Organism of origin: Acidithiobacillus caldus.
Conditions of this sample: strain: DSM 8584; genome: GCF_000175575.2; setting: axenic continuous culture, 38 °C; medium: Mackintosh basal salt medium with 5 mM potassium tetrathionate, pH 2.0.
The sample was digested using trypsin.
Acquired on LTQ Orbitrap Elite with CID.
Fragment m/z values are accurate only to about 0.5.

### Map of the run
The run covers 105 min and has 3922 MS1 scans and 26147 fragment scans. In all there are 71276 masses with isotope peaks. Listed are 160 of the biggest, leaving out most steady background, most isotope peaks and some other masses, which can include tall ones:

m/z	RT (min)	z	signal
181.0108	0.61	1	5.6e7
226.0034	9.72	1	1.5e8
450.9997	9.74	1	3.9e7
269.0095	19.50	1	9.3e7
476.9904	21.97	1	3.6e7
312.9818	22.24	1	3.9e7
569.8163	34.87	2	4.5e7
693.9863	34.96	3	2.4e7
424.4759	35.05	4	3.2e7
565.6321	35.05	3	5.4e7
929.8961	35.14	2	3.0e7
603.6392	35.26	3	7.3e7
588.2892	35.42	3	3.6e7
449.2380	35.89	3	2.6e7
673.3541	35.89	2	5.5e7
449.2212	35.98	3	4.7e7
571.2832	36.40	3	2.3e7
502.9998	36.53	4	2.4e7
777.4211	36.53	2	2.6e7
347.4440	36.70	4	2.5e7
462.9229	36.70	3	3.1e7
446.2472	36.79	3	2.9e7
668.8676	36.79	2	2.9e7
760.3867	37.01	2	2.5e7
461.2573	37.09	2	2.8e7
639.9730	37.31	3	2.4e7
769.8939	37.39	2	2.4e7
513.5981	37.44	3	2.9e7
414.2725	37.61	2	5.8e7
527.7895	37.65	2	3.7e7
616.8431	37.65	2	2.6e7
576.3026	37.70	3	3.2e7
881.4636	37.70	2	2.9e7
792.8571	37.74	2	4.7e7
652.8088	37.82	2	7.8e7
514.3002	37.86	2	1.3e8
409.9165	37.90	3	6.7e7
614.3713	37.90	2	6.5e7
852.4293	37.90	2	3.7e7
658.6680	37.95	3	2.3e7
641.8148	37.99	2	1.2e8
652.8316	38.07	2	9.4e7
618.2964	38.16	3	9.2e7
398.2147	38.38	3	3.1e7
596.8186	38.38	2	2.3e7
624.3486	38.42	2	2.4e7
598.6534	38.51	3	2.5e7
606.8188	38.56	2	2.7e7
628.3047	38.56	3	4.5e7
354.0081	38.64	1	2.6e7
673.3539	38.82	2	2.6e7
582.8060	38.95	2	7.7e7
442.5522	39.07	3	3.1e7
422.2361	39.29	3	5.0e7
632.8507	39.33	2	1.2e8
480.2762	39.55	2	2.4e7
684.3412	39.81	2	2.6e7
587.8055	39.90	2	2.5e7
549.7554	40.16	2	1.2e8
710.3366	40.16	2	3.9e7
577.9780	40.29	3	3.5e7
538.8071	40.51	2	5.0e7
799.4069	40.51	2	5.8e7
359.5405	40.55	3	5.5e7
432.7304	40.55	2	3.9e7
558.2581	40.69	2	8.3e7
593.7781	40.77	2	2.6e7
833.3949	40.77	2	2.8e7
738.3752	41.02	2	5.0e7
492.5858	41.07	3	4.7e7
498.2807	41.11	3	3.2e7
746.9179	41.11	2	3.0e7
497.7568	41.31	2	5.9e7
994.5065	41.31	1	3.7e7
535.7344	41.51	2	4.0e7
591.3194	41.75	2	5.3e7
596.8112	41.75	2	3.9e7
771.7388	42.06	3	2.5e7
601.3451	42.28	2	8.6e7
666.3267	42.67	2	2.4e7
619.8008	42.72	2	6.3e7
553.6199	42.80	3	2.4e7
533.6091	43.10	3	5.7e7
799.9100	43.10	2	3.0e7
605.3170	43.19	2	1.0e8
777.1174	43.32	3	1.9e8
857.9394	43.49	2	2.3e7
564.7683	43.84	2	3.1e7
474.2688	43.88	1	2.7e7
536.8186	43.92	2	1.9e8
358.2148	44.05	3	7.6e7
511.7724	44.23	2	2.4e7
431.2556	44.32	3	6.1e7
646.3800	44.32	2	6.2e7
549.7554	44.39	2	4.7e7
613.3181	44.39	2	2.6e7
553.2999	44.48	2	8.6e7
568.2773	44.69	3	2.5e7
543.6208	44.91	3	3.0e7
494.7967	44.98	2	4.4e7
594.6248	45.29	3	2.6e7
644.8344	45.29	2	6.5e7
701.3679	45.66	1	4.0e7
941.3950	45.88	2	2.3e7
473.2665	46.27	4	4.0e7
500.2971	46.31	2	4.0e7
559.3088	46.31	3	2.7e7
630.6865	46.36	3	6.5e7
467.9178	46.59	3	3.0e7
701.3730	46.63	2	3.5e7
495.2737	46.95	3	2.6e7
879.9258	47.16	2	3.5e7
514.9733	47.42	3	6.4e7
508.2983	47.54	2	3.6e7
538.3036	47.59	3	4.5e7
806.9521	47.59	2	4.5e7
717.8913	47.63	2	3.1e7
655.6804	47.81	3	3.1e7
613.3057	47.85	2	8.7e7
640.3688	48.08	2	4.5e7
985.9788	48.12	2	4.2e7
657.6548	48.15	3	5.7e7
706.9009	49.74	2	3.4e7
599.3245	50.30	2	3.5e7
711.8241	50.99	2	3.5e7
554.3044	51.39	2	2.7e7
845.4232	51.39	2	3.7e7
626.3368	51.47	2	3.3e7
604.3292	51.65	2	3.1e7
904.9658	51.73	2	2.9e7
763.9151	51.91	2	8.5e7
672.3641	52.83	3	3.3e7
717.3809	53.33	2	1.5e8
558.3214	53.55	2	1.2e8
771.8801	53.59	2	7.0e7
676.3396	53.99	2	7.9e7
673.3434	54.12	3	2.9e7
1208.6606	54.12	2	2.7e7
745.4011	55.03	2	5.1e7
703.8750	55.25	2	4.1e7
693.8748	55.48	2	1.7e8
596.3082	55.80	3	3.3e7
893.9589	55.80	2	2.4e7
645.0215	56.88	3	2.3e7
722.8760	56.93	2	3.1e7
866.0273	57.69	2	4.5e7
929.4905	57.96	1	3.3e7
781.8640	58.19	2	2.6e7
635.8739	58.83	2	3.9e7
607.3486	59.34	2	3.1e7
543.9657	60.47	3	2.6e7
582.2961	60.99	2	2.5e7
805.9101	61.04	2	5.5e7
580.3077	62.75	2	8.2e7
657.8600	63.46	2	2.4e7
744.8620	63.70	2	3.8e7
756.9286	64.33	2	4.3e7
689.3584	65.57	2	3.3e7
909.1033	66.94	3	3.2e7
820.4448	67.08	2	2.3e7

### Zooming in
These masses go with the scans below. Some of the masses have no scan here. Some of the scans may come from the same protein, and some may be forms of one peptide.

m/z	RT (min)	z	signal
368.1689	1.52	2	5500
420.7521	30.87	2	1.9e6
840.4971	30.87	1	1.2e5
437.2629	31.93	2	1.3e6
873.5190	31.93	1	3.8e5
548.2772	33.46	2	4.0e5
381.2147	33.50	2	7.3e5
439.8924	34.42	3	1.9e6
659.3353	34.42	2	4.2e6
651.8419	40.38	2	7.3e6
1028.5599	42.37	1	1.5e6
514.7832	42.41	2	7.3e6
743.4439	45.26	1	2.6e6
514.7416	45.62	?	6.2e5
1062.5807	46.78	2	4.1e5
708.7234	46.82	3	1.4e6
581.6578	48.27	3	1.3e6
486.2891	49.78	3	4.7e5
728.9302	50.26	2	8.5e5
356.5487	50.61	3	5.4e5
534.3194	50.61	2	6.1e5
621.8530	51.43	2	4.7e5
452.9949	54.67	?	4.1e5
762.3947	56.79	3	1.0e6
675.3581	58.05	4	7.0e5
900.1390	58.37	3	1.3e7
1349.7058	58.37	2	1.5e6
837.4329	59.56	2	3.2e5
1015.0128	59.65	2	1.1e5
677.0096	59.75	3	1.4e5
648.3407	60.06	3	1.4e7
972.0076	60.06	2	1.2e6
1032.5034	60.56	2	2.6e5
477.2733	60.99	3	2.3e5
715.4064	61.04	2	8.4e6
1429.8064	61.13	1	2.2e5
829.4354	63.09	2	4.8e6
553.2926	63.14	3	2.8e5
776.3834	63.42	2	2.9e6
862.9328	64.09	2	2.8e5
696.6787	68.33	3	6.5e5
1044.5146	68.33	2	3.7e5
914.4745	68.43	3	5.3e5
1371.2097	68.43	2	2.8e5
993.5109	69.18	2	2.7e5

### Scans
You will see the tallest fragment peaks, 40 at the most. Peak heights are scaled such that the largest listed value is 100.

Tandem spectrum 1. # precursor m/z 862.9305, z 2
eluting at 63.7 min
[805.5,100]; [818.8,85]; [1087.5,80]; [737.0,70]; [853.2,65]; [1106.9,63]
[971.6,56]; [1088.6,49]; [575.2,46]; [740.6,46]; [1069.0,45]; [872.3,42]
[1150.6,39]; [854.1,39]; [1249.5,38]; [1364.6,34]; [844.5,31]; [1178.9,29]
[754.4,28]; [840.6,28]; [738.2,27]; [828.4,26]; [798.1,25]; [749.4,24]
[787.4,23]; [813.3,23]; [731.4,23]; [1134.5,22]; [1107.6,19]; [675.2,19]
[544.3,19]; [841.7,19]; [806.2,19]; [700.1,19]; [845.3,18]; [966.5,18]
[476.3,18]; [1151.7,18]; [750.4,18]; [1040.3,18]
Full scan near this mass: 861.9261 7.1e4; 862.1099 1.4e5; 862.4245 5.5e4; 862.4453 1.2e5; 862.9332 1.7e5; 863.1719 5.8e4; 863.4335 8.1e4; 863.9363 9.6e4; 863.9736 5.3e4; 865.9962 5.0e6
Peptide: DRGMDALIVYDDLTK (confident, 99%)
Labelled peaks: 476.3 -> y4, 754.4 -> y6, 966.5 -> y8, 1150.6 -> y10, 805.5 -> y14^2, 575.2 -> b5, 872.3 -> b8, 971.6 -> b9, 1134.5 -> b10, 1249.5 -> b11, 1364.6 -> b12, 1151.7 -> y10 isotope

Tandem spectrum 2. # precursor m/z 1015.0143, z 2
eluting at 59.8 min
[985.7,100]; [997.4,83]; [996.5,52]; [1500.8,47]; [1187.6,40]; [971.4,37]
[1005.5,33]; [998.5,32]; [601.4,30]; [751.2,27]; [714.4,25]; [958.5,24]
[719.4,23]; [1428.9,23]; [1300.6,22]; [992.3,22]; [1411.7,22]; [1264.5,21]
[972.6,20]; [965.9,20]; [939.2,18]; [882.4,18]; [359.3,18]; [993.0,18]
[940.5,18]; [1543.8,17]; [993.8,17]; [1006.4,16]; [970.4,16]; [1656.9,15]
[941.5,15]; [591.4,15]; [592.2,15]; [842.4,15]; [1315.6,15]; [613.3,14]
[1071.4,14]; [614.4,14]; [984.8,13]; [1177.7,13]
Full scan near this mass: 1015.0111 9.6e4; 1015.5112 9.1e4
Peptide: KEDLDQLNDEDILELAR (confident, 99%)
Labelled peaks: 359.3 -> y3, 714.4 -> y6, 958.5 -> y8, 1187.6 -> y10, 1300.6 -> y11, 1428.9 -> y12, 1543.8 -> y13, 1656.9 -> y14, 842.4 -> b7, 1071.4 -> b9, 1315.6 -> b11, 940.5 -> y8-18, 601.4 -> y5 or b5, 1411.7 -> b12-17 or y12-17, 1005.5 -> precursor-18^2

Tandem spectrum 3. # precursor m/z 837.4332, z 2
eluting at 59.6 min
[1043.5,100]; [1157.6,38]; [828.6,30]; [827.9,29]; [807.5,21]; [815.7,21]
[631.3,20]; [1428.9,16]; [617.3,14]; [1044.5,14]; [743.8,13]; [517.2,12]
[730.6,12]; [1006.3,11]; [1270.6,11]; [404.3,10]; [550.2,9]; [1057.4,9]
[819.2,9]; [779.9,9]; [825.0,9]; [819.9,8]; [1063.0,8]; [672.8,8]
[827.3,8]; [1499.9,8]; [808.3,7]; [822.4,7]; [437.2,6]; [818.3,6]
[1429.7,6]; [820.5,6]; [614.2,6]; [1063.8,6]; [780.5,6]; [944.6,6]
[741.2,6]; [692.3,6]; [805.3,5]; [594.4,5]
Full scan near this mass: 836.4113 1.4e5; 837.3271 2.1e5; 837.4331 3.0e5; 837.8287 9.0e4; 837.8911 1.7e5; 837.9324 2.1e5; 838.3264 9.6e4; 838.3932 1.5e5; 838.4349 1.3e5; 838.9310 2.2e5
Peptide: M[Oxidation]QQLNPSEISELIR (confident, 99%)
Labelled peaks: 617.3 -> y5, 730.6 -> y6, 1043.5 -> y9, 1157.6 -> y10, 1270.6 -> y11, 404.3 -> b3, 517.2 -> b4, 631.3 -> b5, 944.6 -> b8, 1057.4 -> b9, 1499.9 -> b13, 614.2 -> b5-17, 828.6 -> precursor-18^2, 1044.5 -> y9 isotope

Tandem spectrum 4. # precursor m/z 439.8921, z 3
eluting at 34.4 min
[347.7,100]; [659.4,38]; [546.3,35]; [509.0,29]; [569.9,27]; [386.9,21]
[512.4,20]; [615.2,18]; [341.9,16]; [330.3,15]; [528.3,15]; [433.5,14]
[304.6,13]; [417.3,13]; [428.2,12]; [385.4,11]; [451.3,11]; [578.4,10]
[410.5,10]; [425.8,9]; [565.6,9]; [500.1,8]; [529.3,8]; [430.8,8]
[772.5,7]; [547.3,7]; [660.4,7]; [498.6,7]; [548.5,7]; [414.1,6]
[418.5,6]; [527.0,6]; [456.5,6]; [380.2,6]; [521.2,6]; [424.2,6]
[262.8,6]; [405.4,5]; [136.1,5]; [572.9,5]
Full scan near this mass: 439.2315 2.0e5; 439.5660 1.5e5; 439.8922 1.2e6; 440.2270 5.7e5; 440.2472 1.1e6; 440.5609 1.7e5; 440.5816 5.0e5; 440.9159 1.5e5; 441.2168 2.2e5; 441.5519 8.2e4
Peptide: RIEEMLENQR (confident, 99%)
Labelled peaks: 417.3 -> y3, 546.3 -> y4, 528.3 -> b4, 772.5 -> b6, 330.3 -> y5^2 or b5^2, 386.9 -> b6^2 or y6-18^2, 451.3 -> b7^2 or y7-18^2, 659.4 -> y5 or b5, 547.3 -> y4 isotope

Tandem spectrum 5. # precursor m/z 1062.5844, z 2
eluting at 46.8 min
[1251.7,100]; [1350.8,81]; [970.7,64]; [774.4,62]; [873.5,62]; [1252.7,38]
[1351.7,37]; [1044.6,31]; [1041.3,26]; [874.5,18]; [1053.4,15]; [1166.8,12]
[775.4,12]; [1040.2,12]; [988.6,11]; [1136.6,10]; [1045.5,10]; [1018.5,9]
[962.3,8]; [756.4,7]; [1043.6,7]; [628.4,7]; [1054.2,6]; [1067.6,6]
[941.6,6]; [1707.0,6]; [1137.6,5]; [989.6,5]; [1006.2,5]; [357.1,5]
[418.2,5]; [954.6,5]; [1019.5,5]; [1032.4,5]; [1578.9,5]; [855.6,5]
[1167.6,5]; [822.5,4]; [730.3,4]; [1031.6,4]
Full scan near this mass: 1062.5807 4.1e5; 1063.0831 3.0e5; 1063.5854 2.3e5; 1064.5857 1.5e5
Peptide: IAPGVVERQSVDVPMQTGIK (confident, 99%)
Labelled peaks: 418.2 -> y4, 774.4 -> y7, 873.5 -> y8, 988.6 -> y9, 970.7 -> y18^2, 1006.2 -> y19^2, 822.5 -> b8, 1136.6 -> b11, 1251.7 -> b12, 1350.8 -> b13, 1578.9 -> b15, 1707.0 -> b16, 756.4 -> y7-18, 855.6 -> y8-18, 1053.4 -> precursor-18^2, 775.4 -> y7 isotope, 874.5 -> y8 isotope, 989.6 -> y9 isotope, 1137.6 -> b11 isotope, 1252.7 -> b12 isotope, 1351.7 -> b13 isotope

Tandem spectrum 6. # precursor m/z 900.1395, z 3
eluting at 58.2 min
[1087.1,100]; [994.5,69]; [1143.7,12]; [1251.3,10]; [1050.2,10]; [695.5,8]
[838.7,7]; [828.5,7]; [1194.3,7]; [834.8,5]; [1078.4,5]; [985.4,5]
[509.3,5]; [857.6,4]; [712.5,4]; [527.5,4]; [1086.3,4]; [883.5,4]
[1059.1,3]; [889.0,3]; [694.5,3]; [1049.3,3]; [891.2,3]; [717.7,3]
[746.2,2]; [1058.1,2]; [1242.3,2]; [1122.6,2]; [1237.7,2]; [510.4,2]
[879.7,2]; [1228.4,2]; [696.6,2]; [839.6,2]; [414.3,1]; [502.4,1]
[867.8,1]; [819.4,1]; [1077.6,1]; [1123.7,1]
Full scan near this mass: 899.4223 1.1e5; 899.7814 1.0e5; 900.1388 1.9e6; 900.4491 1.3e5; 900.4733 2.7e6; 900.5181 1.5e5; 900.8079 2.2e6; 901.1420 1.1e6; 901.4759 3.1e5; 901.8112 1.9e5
Peptide: VVNTLGQPVDGKGPVDTQEFDILEK (fairly confident, 90%)
Labelled peaks: 1122.6 -> y9, 838.7 -> y15^2, 994.5 -> y18^2, 1058.1 -> y19^2, 527.5 -> b5, 712.5 -> b7, 509.3 -> b5-18, 694.5 -> b7-18, 695.5 -> b7-17, 510.4 -> b5-18 isotope, 696.6 -> b7-17 isotope, 1123.7 -> y9 isotope

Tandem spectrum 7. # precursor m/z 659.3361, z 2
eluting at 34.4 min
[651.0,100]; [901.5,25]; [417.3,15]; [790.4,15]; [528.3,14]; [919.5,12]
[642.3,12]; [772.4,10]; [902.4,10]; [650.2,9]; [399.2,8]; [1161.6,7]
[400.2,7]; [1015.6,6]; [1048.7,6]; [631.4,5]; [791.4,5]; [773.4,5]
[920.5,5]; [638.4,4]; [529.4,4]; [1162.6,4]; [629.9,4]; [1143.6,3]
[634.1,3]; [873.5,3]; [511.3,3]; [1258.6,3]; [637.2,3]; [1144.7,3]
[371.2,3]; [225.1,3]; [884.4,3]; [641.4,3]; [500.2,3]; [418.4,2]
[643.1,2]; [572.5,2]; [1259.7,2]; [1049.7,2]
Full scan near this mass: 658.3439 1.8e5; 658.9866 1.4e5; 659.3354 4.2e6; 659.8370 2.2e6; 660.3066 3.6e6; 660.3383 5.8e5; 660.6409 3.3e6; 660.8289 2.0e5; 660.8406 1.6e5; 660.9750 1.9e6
The same neutral mass as scan 4, at another charge and at about the same time. Recurring here: scan 4's b4, b6 and y3.
Peptide: RIEEMLENQR (confident, 99%)
Labelled peaks: 417.3 -> y3, 790.4 -> y6, 919.5 -> y7, 1161.6 -> y9, 528.3 -> b4, 772.4 -> b6, 901.5 -> b7, 1015.6 -> b8, 511.3 -> b4-17, 642.3 -> b5-17, 884.4 -> b7-17, 371.2 -> a3, 500.2 -> a4, 631.4 -> a5, 873.5 -> a7, 650.2 -> precursor-18^2, 418.4 -> y3 isotope, 529.4 -> b4 isotope, 791.4 -> y6 isotope, 920.5 -> y7 isotope, 1162.6 -> y9 isotope

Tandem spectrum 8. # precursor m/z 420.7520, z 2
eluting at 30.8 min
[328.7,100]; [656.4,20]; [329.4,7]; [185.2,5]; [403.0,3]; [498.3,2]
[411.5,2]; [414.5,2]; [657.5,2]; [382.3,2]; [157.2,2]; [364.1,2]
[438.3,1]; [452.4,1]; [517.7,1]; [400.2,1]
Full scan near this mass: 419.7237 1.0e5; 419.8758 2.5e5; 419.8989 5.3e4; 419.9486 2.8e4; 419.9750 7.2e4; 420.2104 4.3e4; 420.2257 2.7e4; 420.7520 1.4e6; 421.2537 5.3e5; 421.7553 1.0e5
Peptide: IAPGVVER (fairly confident, 90%)
Labelled peaks: 403.0 -> y3, 656.4 -> y6, 328.7 -> y6^2, 185.2 -> b2, 438.3 -> b5, 657.5 -> y6 isotope

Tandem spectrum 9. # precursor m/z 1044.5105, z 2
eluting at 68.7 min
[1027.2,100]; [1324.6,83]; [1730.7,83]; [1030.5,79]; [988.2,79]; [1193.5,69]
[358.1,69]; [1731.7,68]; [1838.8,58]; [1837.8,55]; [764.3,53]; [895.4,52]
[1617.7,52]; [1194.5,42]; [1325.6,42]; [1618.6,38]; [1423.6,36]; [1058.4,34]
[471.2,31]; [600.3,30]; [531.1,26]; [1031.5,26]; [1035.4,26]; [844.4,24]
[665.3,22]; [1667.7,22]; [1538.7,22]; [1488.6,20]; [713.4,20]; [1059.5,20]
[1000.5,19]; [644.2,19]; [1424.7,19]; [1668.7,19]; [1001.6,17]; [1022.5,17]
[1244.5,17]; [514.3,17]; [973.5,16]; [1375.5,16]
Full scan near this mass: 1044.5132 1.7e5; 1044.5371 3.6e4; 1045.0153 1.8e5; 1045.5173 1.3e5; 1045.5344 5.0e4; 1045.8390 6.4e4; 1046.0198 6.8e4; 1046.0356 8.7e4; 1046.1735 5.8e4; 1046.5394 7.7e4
Peptide: IHGLEDVMYGEMLELPGGK (confident, 99%)
Labelled peaks: 358.1 -> y4, 471.2 -> y5, 600.3 -> y6, 713.4 -> y7, 844.4 -> y8, 973.5 -> y9, 1030.5 -> y10, 1193.5 -> y11, 1324.6 -> y12, 1423.6 -> y13, 1538.7 -> y14, 1667.7 -> y15, 1837.8 -> y17, 988.2 -> y18^2, 665.3 -> b6, 764.3 -> b7, 895.4 -> b8, 1058.4 -> b9, 1244.5 -> b11, 1375.5 -> b12, 1488.6 -> b13, 1617.7 -> b14, 1730.7 -> b15, 1035.4 -> precursor-18^2, 1031.5 -> y10 isotope, 1059.5 -> b9 isotope, 1194.5 -> y11 isotope, 1325.6 -> y12 isotope, 1424.7 -> y13 isotope, 1618.6 -> b14 isotope, 1668.7 -> y15 isotope, 1731.7 -> b15 isotope, 1838.8 -> y17 isotope

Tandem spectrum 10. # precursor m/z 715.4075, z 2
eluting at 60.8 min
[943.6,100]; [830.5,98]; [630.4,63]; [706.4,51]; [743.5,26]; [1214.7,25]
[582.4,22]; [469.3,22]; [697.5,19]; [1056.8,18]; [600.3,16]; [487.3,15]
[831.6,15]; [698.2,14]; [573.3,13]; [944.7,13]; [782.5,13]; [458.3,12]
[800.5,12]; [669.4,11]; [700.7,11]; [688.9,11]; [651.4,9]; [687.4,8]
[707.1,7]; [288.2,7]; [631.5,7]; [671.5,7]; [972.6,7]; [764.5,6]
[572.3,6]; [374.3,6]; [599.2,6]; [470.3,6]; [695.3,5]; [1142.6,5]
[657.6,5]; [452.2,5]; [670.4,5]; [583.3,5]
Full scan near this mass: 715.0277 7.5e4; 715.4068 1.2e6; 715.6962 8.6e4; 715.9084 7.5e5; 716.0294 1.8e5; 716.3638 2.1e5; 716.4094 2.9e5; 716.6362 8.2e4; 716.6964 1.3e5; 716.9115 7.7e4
Peptide: SQGTIISLGDGILR (confident, 99%)
Labelled peaks: 288.2 -> y2, 458.3 -> y4, 573.3 -> y5, 630.4 -> y6, 743.5 -> y7, 830.5 -> y8, 943.6 -> y9, 1056.8 -> y10, 1214.7 -> y12, 374.3 -> b4, 487.3 -> b5, 600.3 -> b6, 687.4 -> b7, 800.5 -> b8, 972.6 -> b10, 1142.6 -> b12, 469.3 -> b5-18, 582.4 -> b6-18, 669.4 -> b7-18, 782.5 -> b8-18, 572.3 -> a6, 706.4 -> precursor-18^2, 631.5 -> y6 isotope, 831.6 -> y8 isotope, 944.7 -> y9 isotope

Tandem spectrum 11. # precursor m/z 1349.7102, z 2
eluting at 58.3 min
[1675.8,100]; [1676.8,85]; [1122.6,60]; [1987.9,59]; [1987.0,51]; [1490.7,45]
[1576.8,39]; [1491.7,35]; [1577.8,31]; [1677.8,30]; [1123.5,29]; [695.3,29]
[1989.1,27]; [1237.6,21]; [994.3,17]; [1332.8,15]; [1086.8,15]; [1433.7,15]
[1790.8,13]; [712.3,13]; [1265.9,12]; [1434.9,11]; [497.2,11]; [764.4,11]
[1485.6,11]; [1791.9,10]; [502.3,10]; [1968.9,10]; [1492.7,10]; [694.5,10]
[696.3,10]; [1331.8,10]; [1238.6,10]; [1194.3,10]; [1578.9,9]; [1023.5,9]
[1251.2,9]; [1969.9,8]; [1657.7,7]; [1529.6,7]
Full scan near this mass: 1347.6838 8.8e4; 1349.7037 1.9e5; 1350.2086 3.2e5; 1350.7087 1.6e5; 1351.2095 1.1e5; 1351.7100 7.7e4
The same neutral mass as scan 6, in a different charge state and at about the same time. Shared peaks include scan 6's b7, y9 and y18^2.
Peptide: VVNTLGQPVDGKGPVDTQEFDILEK (fairly confident, 90%)
Labelled peaks: 502.3 -> y4, 764.4 -> y6, 1122.6 -> y9, 1237.6 -> y10, 1433.7 -> y12, 1490.7 -> y13, 1675.8 -> y15, 1790.8 -> y16, 1987.0 -> y18, 994.3 -> y18^2, 1086.8 -> y20^2, 712.3 -> b7, 1023.5 -> b10, 1576.8 -> b16, 1657.7 -> y15-18, 1968.9 -> y18-18, 694.5 -> b7-18, 695.3 -> b7-17, 696.3 -> b7-17 isotope, 1123.5 -> y9 isotope, 1238.6 -> y10 isotope, 1434.9 -> y12 isotope, 1491.7 -> y13 isotope, 1577.8 -> b16 isotope, 1676.8 -> y15 isotope, 1791.9 -> y16 isotope, 1987.9 -> y18 isotope

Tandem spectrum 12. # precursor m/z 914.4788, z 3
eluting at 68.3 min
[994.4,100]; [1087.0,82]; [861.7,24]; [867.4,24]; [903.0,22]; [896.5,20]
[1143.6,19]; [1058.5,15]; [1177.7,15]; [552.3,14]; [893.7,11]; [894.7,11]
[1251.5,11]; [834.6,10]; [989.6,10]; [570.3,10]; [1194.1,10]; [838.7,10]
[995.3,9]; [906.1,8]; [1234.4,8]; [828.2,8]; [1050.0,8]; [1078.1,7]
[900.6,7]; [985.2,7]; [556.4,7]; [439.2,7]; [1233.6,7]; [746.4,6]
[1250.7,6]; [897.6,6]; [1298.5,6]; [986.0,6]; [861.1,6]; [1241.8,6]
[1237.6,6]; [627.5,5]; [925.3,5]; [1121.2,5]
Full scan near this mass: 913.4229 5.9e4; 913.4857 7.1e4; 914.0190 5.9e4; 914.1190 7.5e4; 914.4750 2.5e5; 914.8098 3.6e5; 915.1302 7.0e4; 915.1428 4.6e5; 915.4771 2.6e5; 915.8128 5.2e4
Against scan 11, this peptide measures about 43.01 Da heavier. Recurring here: scan 11's y10, y18^2 and y20^2.
Peptide: [Carbamyl]-VVNTLGQPVDGKGPVDTQEFDILEK (leaning, 80%)
Labelled peaks: 1237.6 -> y10, 838.7 -> y15^2, 994.4 -> y18^2, 1058.5 -> y19^2, 1087.0 -> y20^2, 1194.1 -> y22^2, 1250.7 -> y23^2, 867.4 -> y24^3, 570.3 -> b5, 627.5 -> b6, 1251.5 -> b12, 861.1 -> b17^2, 925.3 -> b18^2, 989.6 -> b19^2, 1298.5 -> b24^2, 985.2 -> y18-18^2, 1241.8 -> y23-18^2, 439.2 -> b4-18, 552.3 -> b5-18

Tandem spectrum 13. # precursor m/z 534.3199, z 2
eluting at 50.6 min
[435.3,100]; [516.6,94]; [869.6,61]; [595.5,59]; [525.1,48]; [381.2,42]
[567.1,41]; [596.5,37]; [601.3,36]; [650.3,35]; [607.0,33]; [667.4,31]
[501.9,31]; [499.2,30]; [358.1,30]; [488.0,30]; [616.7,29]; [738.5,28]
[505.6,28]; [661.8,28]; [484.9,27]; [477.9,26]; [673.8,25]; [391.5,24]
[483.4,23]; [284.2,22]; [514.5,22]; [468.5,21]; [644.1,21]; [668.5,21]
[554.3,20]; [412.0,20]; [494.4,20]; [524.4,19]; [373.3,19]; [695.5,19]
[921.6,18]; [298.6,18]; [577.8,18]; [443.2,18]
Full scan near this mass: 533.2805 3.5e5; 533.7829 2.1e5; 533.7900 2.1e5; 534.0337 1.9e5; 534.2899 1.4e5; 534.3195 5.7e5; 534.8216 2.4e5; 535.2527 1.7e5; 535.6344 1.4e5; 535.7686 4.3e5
Peptide: VVMHLDILK (confident, 99%)
Labelled peaks: 373.3 -> y3, 601.3 -> y5, 738.5 -> y6, 869.6 -> y7, 435.3 -> y7^2, 484.9 -> y8^2, 695.5 -> b6, 921.6 -> b8, 525.1 -> precursor-18^2

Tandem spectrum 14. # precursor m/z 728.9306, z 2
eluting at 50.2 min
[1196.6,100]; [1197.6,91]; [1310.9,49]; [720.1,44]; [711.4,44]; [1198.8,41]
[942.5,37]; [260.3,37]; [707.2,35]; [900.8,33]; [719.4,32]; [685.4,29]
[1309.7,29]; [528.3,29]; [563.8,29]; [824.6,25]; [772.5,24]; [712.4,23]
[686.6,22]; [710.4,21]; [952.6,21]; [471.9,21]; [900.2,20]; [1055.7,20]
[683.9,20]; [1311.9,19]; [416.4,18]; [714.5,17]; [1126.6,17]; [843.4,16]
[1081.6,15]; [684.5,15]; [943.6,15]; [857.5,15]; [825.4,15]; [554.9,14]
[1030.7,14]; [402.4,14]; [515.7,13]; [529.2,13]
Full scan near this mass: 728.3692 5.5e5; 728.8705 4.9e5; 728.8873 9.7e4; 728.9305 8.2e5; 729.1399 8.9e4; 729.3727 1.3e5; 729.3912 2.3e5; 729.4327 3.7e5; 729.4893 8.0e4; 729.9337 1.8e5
Peptide: TAQRIDSAVIAALK (confident, 99%)
Labelled peaks: 260.3 -> y2, 402.4 -> y4, 843.4 -> b8, 942.5 -> b9, 471.9 -> b9^2, 1055.7 -> b10, 528.3 -> b10^2, 1126.6 -> b11, 563.8 -> b11^2, 1310.9 -> b13, 685.4 -> b6 or y7, 772.5 -> y8 or b7, 720.1 -> precursor-18^2, 943.6 -> b9 isotope, 1311.9 -> b13 isotope

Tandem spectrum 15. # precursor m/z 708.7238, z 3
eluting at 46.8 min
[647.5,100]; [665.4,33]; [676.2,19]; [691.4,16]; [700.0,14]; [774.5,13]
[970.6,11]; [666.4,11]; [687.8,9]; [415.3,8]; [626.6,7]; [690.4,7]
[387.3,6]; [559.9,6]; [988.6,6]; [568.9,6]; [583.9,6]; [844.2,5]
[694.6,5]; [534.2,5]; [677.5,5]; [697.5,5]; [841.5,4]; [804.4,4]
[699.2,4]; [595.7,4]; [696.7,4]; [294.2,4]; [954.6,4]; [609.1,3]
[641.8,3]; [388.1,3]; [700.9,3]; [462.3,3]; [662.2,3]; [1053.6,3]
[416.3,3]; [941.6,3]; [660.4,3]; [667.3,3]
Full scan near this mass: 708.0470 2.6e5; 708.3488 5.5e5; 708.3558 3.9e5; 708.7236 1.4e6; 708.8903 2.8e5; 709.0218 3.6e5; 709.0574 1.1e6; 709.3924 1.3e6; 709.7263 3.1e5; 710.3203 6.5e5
Peptide: IAPGVVERQSVDVPMQTGIK (fairly confident, 90%)
Labelled peaks: 677.5 -> y6, 774.5 -> y7, 988.6 -> y9, 844.2 -> y15^2, 647.5 -> y18^3, 568.9 -> b11^2, 626.6 -> b12^2, 676.2 -> b13^2, 665.4 -> y19-18^3, 970.6 -> y18^2 or y9-18

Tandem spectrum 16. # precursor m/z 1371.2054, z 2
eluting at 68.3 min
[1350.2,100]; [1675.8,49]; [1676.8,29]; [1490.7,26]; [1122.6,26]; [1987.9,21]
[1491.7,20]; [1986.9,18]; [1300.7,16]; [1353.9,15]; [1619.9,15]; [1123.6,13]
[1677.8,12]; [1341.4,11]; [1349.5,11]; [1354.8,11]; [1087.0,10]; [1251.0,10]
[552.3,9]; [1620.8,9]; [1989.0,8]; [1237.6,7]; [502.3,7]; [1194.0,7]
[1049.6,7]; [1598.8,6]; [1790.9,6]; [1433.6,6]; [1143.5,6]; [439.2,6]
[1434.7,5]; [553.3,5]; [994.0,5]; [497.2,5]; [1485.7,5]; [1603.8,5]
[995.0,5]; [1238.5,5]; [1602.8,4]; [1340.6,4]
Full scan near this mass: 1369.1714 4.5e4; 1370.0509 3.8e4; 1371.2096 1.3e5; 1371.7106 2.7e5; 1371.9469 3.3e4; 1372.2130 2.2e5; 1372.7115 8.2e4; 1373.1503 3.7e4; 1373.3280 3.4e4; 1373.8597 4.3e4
Relative to scan 11, the neutral mass is about 42.99 Da heavier. Shared peaks include scan 11's y10, y12, y13, y15, y16, y18, y18^2 and y20^2. Moved by the same mass: scan 11's b16 to 1619.9.
Peptide: [Carbamyl]-VVNTLGQPVDGKGPVDTQEFDILEK (fairly confident, 85%)
Labelled peaks: 502.3 -> y4, 1122.6 -> y9, 1237.6 -> y10, 1433.6 -> y12, 1490.7 -> y13, 1675.8 -> y15, 1790.9 -> y16, 1986.9 -> y18, 994.0 -> y18^2, 1087.0 -> y20^2, 1143.5 -> y21^2, 1251.0 -> y23^2, 1123.6 -> b11, 1619.9 -> b16, 439.2 -> b4-18, 552.3 -> b5-18, 1049.6 -> b10-17, 1602.8 -> b16-17, 1238.5 -> y10 isotope, 1434.7 -> y12 isotope, 1491.7 -> y13 isotope, 1603.8 -> b16-17 isotope, 1620.8 -> b16 isotope, 1676.8 -> y15 isotope, 1987.9 -> y18 isotope

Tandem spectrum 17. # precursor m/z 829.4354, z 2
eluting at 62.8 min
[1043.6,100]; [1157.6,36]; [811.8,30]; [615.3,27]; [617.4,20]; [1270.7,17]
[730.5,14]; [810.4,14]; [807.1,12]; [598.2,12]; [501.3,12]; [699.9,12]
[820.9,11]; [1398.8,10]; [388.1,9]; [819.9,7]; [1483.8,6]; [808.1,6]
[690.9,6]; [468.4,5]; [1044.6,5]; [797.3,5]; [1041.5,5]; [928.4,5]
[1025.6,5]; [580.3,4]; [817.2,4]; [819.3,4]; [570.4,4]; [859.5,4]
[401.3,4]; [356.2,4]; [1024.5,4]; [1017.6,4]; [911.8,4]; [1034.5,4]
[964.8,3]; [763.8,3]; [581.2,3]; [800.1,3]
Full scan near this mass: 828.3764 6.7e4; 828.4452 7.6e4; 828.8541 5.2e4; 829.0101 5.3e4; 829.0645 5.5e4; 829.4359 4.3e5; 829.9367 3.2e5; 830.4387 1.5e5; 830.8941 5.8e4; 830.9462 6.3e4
Relative to scan 3, this peptide measures about 16.00 Da lighter. The peaks in common include that scan's y5, y6, y9, y10 and y11. Shifted by that mass: that scan's b3 to 388.1, b4 to 501.3, b5 to 615.3, b8 to 928.4, b9 to 1041.5.
Peptide: MQQLNPSEISELIR (confident, 99%)
Labelled peaks: 401.3 -> y3, 617.4 -> y5, 730.5 -> y6, 859.5 -> y7, 1043.6 -> y9, 1157.6 -> y10, 1270.7 -> y11, 1398.8 -> y12, 699.9 -> y12^2, 388.1 -> b3, 501.3 -> b4, 615.3 -> b5, 928.4 -> b8, 1041.5 -> b9, 1483.8 -> b13, 1025.6 -> y9-18, 570.4 -> y10-18^2, 690.9 -> y12-18^2, 598.2 -> b5-17, 1024.5 -> b9-17, 1044.6 -> y9 isotope

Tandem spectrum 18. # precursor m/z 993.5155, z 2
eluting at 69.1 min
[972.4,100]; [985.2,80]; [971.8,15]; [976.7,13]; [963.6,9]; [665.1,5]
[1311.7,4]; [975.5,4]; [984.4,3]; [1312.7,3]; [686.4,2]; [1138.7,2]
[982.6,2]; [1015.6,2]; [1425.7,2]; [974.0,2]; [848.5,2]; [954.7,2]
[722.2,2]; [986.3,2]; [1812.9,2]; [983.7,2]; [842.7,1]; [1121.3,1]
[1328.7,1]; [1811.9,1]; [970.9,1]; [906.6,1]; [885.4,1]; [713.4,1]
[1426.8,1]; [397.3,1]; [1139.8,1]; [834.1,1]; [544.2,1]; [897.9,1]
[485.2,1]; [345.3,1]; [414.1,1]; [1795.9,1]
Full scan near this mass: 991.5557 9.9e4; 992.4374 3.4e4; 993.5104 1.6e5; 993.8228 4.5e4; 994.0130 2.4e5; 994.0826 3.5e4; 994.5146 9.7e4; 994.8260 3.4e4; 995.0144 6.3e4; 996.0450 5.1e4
Peptide: [Carbamyl]-MQQLNPSEISELIRER (doubtful, 35%)
Labelled peaks: 686.4 -> y5, 1015.6 -> y8, 665.1 -> y11^2, 1311.7 -> y11-17, 1425.7 -> y12-17, 414.1 -> b3-17, 984.4 -> precursor-18^2, 1312.7 -> y11-17 isotope, 1426.8 -> y12-17 isotope

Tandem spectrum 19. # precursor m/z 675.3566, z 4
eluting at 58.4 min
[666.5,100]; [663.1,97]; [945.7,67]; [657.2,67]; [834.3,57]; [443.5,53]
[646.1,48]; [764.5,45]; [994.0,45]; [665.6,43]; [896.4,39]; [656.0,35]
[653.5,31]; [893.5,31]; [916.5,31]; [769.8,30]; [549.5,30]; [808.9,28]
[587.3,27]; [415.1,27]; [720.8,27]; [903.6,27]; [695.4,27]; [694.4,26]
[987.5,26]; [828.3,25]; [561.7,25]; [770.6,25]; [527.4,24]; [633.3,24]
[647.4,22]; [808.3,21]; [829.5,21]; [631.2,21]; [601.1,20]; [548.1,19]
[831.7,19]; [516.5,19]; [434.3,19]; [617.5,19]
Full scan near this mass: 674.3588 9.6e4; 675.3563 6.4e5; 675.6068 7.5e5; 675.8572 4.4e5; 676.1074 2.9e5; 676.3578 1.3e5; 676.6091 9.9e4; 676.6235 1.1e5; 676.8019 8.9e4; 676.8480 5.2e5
Peptide: VVNTLGQPVDGKGPVDTQEFDILEK (fairly confident, 90%)
Labelled peaks: 617.5 -> y5, 764.5 -> y6, 893.5 -> y7, 896.4 -> y16^2, 945.7 -> y17^2, 994.0 -> y18^2, 663.1 -> y18^3, 834.3 -> y23^3, 527.4 -> b5, 633.3 -> b13^2, 903.6 -> b18^2, 694.4 -> b7-18, 695.4 -> b7-17

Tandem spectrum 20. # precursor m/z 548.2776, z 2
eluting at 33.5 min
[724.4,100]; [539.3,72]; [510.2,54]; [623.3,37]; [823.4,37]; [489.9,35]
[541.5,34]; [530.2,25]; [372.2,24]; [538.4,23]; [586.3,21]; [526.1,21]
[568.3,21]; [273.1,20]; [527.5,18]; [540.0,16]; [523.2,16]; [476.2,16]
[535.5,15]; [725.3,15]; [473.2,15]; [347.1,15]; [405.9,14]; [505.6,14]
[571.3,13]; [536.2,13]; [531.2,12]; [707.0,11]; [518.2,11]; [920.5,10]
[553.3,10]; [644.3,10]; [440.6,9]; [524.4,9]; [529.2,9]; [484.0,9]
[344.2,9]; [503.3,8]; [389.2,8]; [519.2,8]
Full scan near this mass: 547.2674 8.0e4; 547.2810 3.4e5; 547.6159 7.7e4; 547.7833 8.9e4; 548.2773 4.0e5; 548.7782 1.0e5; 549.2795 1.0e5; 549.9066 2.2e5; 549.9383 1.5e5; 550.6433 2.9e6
Peptide: SGQVTLYDGR (confident, 99%)
Labelled peaks: 347.1 -> y3, 510.2 -> y4, 623.3 -> y5, 724.4 -> y6, 823.4 -> y7, 476.2 -> y8^2, 273.1 -> b3, 372.2 -> b4, 473.2 -> b5, 586.3 -> b6, 568.3 -> b6-18, 344.2 -> a4, 539.3 -> precursor-18^2, 725.3 -> y6 isotope

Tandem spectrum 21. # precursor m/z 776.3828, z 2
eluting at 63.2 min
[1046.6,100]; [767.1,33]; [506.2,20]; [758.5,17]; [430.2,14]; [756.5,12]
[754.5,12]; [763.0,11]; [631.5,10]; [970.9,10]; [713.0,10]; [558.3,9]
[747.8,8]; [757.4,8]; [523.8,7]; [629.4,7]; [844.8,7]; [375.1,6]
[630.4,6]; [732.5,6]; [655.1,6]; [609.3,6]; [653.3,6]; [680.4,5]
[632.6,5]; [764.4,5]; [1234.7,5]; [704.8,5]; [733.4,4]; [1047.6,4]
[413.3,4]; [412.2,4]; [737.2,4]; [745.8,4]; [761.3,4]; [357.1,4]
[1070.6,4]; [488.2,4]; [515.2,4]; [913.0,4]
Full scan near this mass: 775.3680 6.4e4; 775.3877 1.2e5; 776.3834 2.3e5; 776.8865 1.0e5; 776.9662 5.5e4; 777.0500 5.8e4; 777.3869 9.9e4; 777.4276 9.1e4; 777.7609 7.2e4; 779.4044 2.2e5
Peptide: MDAGMPESFNVLLK (fairly confident, 90%)
Labelled peaks: 1046.6 -> y9, 523.8 -> y9^2, 1234.7 -> y11, 653.3 -> y12^2, 375.1 -> b4, 506.2 -> b5, 357.1 -> b4-18, 488.2 -> b5-18, 767.1 -> precursor-18^2, 1047.6 -> y9 isotope

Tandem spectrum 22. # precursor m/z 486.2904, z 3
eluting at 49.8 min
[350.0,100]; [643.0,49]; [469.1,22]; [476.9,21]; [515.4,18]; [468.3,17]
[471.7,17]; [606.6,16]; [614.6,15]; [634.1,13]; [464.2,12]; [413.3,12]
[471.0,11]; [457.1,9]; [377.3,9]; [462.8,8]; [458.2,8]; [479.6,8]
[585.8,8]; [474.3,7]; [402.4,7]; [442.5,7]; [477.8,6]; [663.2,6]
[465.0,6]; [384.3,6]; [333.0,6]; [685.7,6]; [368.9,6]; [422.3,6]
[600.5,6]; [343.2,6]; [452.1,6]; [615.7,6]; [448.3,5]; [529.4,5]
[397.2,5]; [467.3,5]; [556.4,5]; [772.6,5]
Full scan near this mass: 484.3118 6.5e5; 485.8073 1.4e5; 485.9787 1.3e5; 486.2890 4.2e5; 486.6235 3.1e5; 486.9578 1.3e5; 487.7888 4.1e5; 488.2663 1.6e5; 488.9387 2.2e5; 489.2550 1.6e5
Peptide: TAQRIDSAVIAALK (confident, 99%)
Labelled peaks: 402.4 -> y4, 515.4 -> y5, 614.6 -> y6, 643.0 -> y12^2, 422.3 -> b8^2, 471.7 -> b9^2, 384.3 -> y4-18, 634.1 -> y12-18^2, 413.3 -> b8-18^2, 462.8 -> b9-18^2, 615.7 -> y6 isotope

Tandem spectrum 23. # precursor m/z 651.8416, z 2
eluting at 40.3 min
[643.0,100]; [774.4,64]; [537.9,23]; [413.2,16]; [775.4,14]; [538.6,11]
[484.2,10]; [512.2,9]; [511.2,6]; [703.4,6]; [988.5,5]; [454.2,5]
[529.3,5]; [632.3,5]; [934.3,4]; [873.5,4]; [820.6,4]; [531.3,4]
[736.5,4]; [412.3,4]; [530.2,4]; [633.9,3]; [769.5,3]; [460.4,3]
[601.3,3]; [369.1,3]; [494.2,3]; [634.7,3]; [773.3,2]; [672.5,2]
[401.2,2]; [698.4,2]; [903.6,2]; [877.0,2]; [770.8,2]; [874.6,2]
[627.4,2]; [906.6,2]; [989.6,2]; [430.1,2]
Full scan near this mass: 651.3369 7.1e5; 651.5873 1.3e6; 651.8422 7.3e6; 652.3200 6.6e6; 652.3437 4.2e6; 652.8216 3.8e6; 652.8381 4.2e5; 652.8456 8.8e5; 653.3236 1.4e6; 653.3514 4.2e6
Compared with scan 5, the neutral mass is about 821.49 Da lighter. The peaks in common include scan 5's y7, y8 and y9. Moved by the same mass: scan 5's b12 to 430.1 (b4 here).
Peptide: QSVDVPMQTGIK (fairly confident, 90%)
Labelled peaks: 774.4 -> y7, 873.5 -> y8, 988.5 -> y9, 430.1 -> b4, 401.2 -> y4-17, 412.3 -> b4-18, 413.2 -> b4-17, 511.2 -> b5-18, 512.2 -> b5-17, 643.0 -> precursor-18^2, 775.4 -> y7 isotope, 874.6 -> y8 isotope, 989.6 -> y9 isotope

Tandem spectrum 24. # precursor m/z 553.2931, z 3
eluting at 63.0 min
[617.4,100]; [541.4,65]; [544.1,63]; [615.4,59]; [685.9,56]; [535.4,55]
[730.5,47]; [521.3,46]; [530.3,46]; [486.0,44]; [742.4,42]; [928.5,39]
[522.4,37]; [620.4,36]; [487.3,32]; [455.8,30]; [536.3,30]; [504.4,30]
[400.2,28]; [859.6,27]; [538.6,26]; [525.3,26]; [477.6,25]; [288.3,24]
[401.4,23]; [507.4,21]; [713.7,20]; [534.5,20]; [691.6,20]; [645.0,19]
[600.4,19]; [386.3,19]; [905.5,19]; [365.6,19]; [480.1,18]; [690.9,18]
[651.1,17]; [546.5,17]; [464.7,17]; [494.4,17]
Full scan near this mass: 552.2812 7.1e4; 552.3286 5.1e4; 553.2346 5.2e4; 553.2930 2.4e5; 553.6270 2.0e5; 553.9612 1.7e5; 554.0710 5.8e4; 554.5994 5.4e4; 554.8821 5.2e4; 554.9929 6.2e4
The same neutral mass as scan 17, at another charge and at about the same time. Recurring here: scan 17's b5, b8, y5, y6 and y7.
Peptide: MQQLNPSEISELIR (confident, 99%)
Labelled peaks: 288.3 -> y2, 530.3 -> y4, 617.4 -> y5, 730.5 -> y6, 859.6 -> y7, 615.4 -> b5, 400.2 -> b7^2, 928.5 -> b8, 521.3 -> b9^2, 685.9 -> b12^2, 742.4 -> b13^2, 600.4 -> y5-17, 455.8 -> b8-18^2, 620.4 -> b11-18^2

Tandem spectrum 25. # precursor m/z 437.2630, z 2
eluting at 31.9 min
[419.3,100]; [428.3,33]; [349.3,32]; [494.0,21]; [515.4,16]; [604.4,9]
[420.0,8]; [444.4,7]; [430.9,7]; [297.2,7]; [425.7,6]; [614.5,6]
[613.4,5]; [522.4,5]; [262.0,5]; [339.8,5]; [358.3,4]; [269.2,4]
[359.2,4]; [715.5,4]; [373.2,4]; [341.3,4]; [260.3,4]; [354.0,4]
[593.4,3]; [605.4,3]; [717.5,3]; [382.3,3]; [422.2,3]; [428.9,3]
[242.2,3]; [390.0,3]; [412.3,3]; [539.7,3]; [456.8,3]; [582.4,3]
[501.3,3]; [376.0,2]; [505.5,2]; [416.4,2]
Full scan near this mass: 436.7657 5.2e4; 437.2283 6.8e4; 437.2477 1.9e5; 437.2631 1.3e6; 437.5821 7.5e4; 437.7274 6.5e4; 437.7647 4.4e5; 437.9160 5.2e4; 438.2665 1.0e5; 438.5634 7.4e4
Peptide: ASTVAAVVR (confident, 99%)
Labelled peaks: 373.2 -> y3, 444.4 -> y4, 515.4 -> y5, 614.5 -> y6, 715.5 -> y7, 260.3 -> b3, 501.3 -> b6, 349.3 -> y7-18^2, 242.2 -> b3-18, 341.3 -> b4-18, 412.3 -> b5-18, 582.4 -> b7-18, 428.3 -> precursor-18^2

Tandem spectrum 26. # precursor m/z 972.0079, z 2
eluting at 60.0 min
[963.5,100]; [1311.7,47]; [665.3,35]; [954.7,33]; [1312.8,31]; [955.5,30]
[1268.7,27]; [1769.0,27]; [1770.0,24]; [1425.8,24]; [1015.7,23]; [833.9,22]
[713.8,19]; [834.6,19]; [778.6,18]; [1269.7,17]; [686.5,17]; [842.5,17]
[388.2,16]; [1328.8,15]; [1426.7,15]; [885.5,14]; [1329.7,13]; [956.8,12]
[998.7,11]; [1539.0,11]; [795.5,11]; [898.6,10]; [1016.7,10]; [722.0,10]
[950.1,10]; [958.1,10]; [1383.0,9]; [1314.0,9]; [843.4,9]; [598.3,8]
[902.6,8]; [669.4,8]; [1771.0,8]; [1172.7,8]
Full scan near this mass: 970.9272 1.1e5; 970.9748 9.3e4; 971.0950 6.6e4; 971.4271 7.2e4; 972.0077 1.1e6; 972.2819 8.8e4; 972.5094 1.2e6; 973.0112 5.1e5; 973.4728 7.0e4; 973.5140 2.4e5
Relative to scan 17, the neutral mass is about 285.14 Da heavier. The peaks in common include that scan's b3. Moved by the same mass: that scan's b13 to 1769.0 (b15 here), y3 to 686.5 (y5 here), y5 to 902.6 (y7 here), y6 to 1015.7 (y8 here), y9 to 1328.8 (y11 here).
Peptide: MQQLNPSEISELIRER (confident, 99%)
Labelled peaks: 686.5 -> y5, 902.6 -> y7, 1015.7 -> y8, 1328.8 -> y11, 665.3 -> y11^2, 722.0 -> y12^2, 778.6 -> y13^2, 842.5 -> y14^2, 388.2 -> b3, 1769.0 -> b15, 669.4 -> y5-17, 885.5 -> y7-17, 998.7 -> y8-17, 1311.7 -> y11-17, 1425.8 -> y12-17, 598.3 -> b5-17, 1016.7 -> y8 isotope, 1312.8 -> y11-17 isotope, 1329.7 -> y11 isotope, 1426.7 -> y12-17 isotope, 1770.0 -> b15 isotope

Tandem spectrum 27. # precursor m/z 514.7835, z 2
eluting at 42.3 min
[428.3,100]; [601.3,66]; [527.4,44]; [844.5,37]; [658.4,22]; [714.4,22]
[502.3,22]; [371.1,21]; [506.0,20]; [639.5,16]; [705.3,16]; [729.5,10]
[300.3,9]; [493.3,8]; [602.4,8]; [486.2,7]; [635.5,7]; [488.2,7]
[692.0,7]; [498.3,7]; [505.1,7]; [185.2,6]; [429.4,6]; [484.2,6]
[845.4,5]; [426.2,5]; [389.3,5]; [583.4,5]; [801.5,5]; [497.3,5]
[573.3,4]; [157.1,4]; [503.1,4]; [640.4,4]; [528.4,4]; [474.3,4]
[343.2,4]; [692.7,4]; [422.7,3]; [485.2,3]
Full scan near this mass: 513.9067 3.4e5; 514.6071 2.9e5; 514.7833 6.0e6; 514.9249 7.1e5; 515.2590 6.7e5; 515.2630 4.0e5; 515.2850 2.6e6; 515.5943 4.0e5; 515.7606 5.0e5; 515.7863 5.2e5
Peptide: AIDAMVPVGR (confident, 99%)
Labelled peaks: 428.3 -> y4, 527.4 -> y5, 658.4 -> y6, 729.5 -> y7, 844.5 -> y8, 185.2 -> b2, 300.3 -> b3, 371.1 -> b4, 502.3 -> b5, 601.3 -> b6, 484.2 -> b5-18, 583.4 -> b6-18, 343.2 -> a4, 474.3 -> a5, 573.3 -> a6, 506.0 -> precursor-18^2, 429.4 -> y4 isotope, 528.4 -> y5 isotope, 602.4 -> b6 isotope, 845.4 -> y8 isotope

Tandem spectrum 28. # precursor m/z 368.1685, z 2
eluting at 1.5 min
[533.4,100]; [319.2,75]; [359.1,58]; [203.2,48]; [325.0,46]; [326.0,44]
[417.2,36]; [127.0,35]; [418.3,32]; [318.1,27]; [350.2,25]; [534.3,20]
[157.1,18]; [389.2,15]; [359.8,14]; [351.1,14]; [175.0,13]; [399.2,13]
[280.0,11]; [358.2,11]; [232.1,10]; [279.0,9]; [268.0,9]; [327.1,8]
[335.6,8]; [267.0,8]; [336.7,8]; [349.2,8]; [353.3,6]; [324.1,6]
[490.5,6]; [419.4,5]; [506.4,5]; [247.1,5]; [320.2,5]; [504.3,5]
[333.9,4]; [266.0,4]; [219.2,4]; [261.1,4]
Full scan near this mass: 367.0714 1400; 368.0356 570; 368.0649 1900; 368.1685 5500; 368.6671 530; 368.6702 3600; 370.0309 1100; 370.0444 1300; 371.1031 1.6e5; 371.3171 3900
Peptide: SDDVSGR (confident, 99%)
Labelled peaks: 232.1 -> y2, 319.2 -> y3, 418.3 -> y4, 533.4 -> y5, 203.2 -> b2, 318.1 -> b3, 417.2 -> b4, 504.3 -> b5, 157.1 -> y1-18, 399.2 -> b4-18, 389.2 -> a4, 175.0 -> a2 or y1, 359.1 -> precursor-18^2, 419.4 -> y4 isotope, 534.3 -> y5 isotope

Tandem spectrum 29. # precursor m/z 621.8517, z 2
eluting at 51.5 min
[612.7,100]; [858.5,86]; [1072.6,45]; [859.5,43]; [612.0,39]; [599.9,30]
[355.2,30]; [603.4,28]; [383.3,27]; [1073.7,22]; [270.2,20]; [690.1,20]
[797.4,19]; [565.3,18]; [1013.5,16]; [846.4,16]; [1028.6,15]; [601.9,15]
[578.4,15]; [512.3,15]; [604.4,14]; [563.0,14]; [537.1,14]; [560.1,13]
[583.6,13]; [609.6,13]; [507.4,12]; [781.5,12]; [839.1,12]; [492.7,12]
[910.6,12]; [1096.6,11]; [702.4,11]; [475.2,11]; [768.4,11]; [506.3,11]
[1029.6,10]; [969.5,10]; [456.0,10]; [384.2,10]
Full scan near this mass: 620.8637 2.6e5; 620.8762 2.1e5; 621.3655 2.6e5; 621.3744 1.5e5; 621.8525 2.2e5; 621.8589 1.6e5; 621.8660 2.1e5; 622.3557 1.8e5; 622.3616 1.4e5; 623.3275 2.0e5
Peptide: ALLVEELEAQK (fairly confident, 90%)
Labelled peaks: 475.2 -> y4, 846.4 -> y7, 768.4 -> b7, 1096.6 -> b10, 270.2 -> a3, 612.7 -> precursor-18^2

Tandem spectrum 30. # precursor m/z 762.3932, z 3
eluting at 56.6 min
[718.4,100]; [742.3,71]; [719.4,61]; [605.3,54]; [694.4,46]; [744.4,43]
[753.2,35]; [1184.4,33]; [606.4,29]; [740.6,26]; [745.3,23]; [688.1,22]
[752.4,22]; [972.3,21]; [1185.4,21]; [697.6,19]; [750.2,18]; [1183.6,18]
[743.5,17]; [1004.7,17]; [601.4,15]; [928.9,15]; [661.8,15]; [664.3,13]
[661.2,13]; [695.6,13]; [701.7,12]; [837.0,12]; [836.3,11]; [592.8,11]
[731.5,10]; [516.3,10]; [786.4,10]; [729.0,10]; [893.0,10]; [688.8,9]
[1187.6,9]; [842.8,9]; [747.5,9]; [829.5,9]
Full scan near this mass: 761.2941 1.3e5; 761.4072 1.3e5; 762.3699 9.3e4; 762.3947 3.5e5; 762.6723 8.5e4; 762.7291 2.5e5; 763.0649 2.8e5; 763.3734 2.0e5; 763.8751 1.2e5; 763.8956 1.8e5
Peptide: AGKKEDLDQLNDEDILELAR (fairly confident, 90%)
Labelled peaks: 601.4 -> y5, 829.5 -> y7, 1187.6 -> y10, 742.3 -> b7, 664.3 -> b12^2, 729.0 -> b13^2, 786.4 -> b14^2, 842.8 -> b15^2, 743.5 -> b7 isotope

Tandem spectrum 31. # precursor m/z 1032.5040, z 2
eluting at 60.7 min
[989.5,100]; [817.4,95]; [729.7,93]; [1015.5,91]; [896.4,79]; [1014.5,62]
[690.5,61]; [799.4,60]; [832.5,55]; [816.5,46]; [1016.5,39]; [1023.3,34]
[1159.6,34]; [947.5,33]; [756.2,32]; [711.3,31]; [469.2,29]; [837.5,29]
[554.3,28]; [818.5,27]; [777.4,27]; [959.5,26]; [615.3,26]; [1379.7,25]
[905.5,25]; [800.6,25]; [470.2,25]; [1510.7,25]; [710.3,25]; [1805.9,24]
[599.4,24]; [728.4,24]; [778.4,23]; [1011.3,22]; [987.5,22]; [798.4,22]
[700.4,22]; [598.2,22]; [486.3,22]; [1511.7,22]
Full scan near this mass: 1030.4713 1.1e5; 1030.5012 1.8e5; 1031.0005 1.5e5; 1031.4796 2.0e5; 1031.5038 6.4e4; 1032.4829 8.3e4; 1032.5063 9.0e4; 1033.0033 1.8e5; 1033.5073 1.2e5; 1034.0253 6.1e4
Peptide: SGEAFDRPVTVGYMYMLK (fairly confident, 90%)
Labelled peaks: 554.3 -> y4, 905.5 -> y7, 729.7 -> y12^2, 896.4 -> y15^2, 959.5 -> b9, 1159.6 -> b11, 1379.7 -> b13, 690.5 -> b13^2, 1510.7 -> b14, 756.2 -> b14^2, 837.5 -> b15^2, 987.5 -> y8-17, 832.5 -> a8, 1023.3 -> precursor-18^2, 1511.7 -> b14 isotope

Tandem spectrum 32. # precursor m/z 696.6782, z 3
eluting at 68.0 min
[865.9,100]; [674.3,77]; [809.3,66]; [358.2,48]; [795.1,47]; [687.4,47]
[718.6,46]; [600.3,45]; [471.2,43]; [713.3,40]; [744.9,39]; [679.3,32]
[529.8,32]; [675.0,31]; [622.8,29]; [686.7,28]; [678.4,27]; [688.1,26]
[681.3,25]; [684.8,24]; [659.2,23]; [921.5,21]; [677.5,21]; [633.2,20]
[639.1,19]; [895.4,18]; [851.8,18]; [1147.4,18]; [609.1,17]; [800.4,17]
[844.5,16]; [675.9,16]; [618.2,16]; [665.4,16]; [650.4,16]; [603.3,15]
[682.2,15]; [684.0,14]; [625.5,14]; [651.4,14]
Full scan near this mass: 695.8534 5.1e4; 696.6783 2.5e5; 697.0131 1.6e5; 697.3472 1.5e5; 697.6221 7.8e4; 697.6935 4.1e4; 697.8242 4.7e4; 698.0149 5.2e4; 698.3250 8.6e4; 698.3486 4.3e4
Same neutral mass as scan 9, in a different charge state. Recurring here: scan 9's b6, b8, y4, y5, y6, y7 and y8.
Peptide: IHGLEDVMYGEMLELPGGK (fairly confident, 90%)
Labelled peaks: 358.2 -> y4, 471.2 -> y5, 600.3 -> y6, 713.3 -> y7, 844.5 -> y8, 659.2 -> y18^3, 665.4 -> b6, 895.4 -> b8, 529.8 -> b9^2, 622.8 -> b11^2, 688.1 -> b12^2, 744.9 -> b13^2, 809.3 -> b14^2, 865.9 -> b15^2, 679.3 -> b12-18^2, 800.4 -> b14-18^2

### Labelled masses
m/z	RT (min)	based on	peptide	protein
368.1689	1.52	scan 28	SDDVSGR	rpoB
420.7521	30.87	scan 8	IAPGVVER	atpA
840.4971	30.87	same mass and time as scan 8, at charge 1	IAPGVVER	atpA
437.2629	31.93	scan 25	ASTVAAVVR	atpA
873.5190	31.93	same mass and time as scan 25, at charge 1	ASTVAAVVR	atpA
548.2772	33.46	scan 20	SGQVTLYDGR	rpoB
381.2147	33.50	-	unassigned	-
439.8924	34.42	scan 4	RIEEMLENQR	rpoB
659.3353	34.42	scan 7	RIEEMLENQR	rpoB
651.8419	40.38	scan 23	QSVDVPMQTGIK	atpA
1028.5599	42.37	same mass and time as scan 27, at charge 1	AIDAMVPVGR	atpA
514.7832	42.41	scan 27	AIDAMVPVGR	atpA
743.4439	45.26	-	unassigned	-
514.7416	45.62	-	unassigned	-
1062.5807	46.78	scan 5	IAPGVVERQSVDVPMQTGIK	atpA
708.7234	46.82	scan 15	IAPGVVERQSVDVPMQTGIK	atpA
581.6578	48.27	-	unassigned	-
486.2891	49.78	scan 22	TAQRIDSAVIAALK	Uncharacterized protein (A0A1E7YP22)
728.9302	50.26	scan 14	TAQRIDSAVIAALK	Uncharacterized protein (A0A1E7YP22)
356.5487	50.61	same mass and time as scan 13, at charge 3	VVMHLDILK	Uncharacterized protein (A0A1E7YP22)
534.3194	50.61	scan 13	VVMHLDILK	Uncharacterized protein (A0A1E7YP22)
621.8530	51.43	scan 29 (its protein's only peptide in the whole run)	ALLVEELEAQK	thrB (rests on one peptide)
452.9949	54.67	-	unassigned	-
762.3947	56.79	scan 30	AGKKEDLDQLNDEDILELAR	rpoB
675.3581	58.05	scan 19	VVNTLGQPVDGKGPVDTQEFDILEK	atpA
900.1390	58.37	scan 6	VVNTLGQPVDGKGPVDTQEFDILEK	atpA
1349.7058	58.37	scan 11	VVNTLGQPVDGKGPVDTQEFDILEK	atpA
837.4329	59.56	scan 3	M[Oxidation]QQLNPSEISELIR	atpA
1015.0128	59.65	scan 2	KEDLDQLNDEDILELAR	rpoB
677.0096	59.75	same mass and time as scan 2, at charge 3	KEDLDQLNDEDILELAR	rpoB
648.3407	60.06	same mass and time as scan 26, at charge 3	MQQLNPSEISELIRER	atpA
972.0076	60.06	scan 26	MQQLNPSEISELIRER	atpA
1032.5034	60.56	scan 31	SGEAFDRPVTVGYMYMLK	rpoB
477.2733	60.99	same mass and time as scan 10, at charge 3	SQGTIISLGDGILR	atpA
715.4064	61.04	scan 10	SQGTIISLGDGILR	atpA
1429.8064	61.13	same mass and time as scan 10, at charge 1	SQGTIISLGDGILR	atpA
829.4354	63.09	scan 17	MQQLNPSEISELIR	atpA
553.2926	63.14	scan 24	MQQLNPSEISELIR	atpA
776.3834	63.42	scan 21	MDAGMPESFNVLLK	rpoB
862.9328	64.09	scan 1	DRGMDALIVYDDLTK	atpA
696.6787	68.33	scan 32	IHGLEDVMYGEMLELPGGK	atpA
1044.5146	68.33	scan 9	IHGLEDVMYGEMLELPGGK	atpA
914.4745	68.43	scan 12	[Carbamyl]-VVNTLGQPVDGKGPVDTQEFDILEK (uncertain)	atpA, if the peptide is right
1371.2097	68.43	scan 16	[Carbamyl]-VVNTLGQPVDGKGPVDTQEFDILEK	atpA
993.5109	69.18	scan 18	[Carbamyl]-MQQLNPSEISELIRER (only a guess)	atpA, if the peptide is right

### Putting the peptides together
- Scans 1, 3, 5, 6, 8, 9, 10, 11, 15, 16, 17, 19, 23, 24, 25, 26, 27 and 32: 11 peptides of ATP synthase subunit alpha (atpA, A0A1E7YX58). These scans cover residues 1-16, 28-60, 108-162, 203-211 and 252-266 of its 514 residues. Scans 12 and 18 may belong here too.
- Scans 2, 4, 7, 20, 21, 28, 30 and 31: 7 peptides of DNA-directed RNA polymerase subunit beta (rpoB, A0A1E7YQS2). These scans cover residues 1149-1158, 1174-1193, 1226-1253, 1314-1320 and 1334-1347 of its 1362 residues.
- Scans 13, 14 and 22: 2 peptides of Uncharacterized protein (BAE27_04570, A0A1E7YP22). These scans cover residues 53-61 and 140-153 of its 159 residues.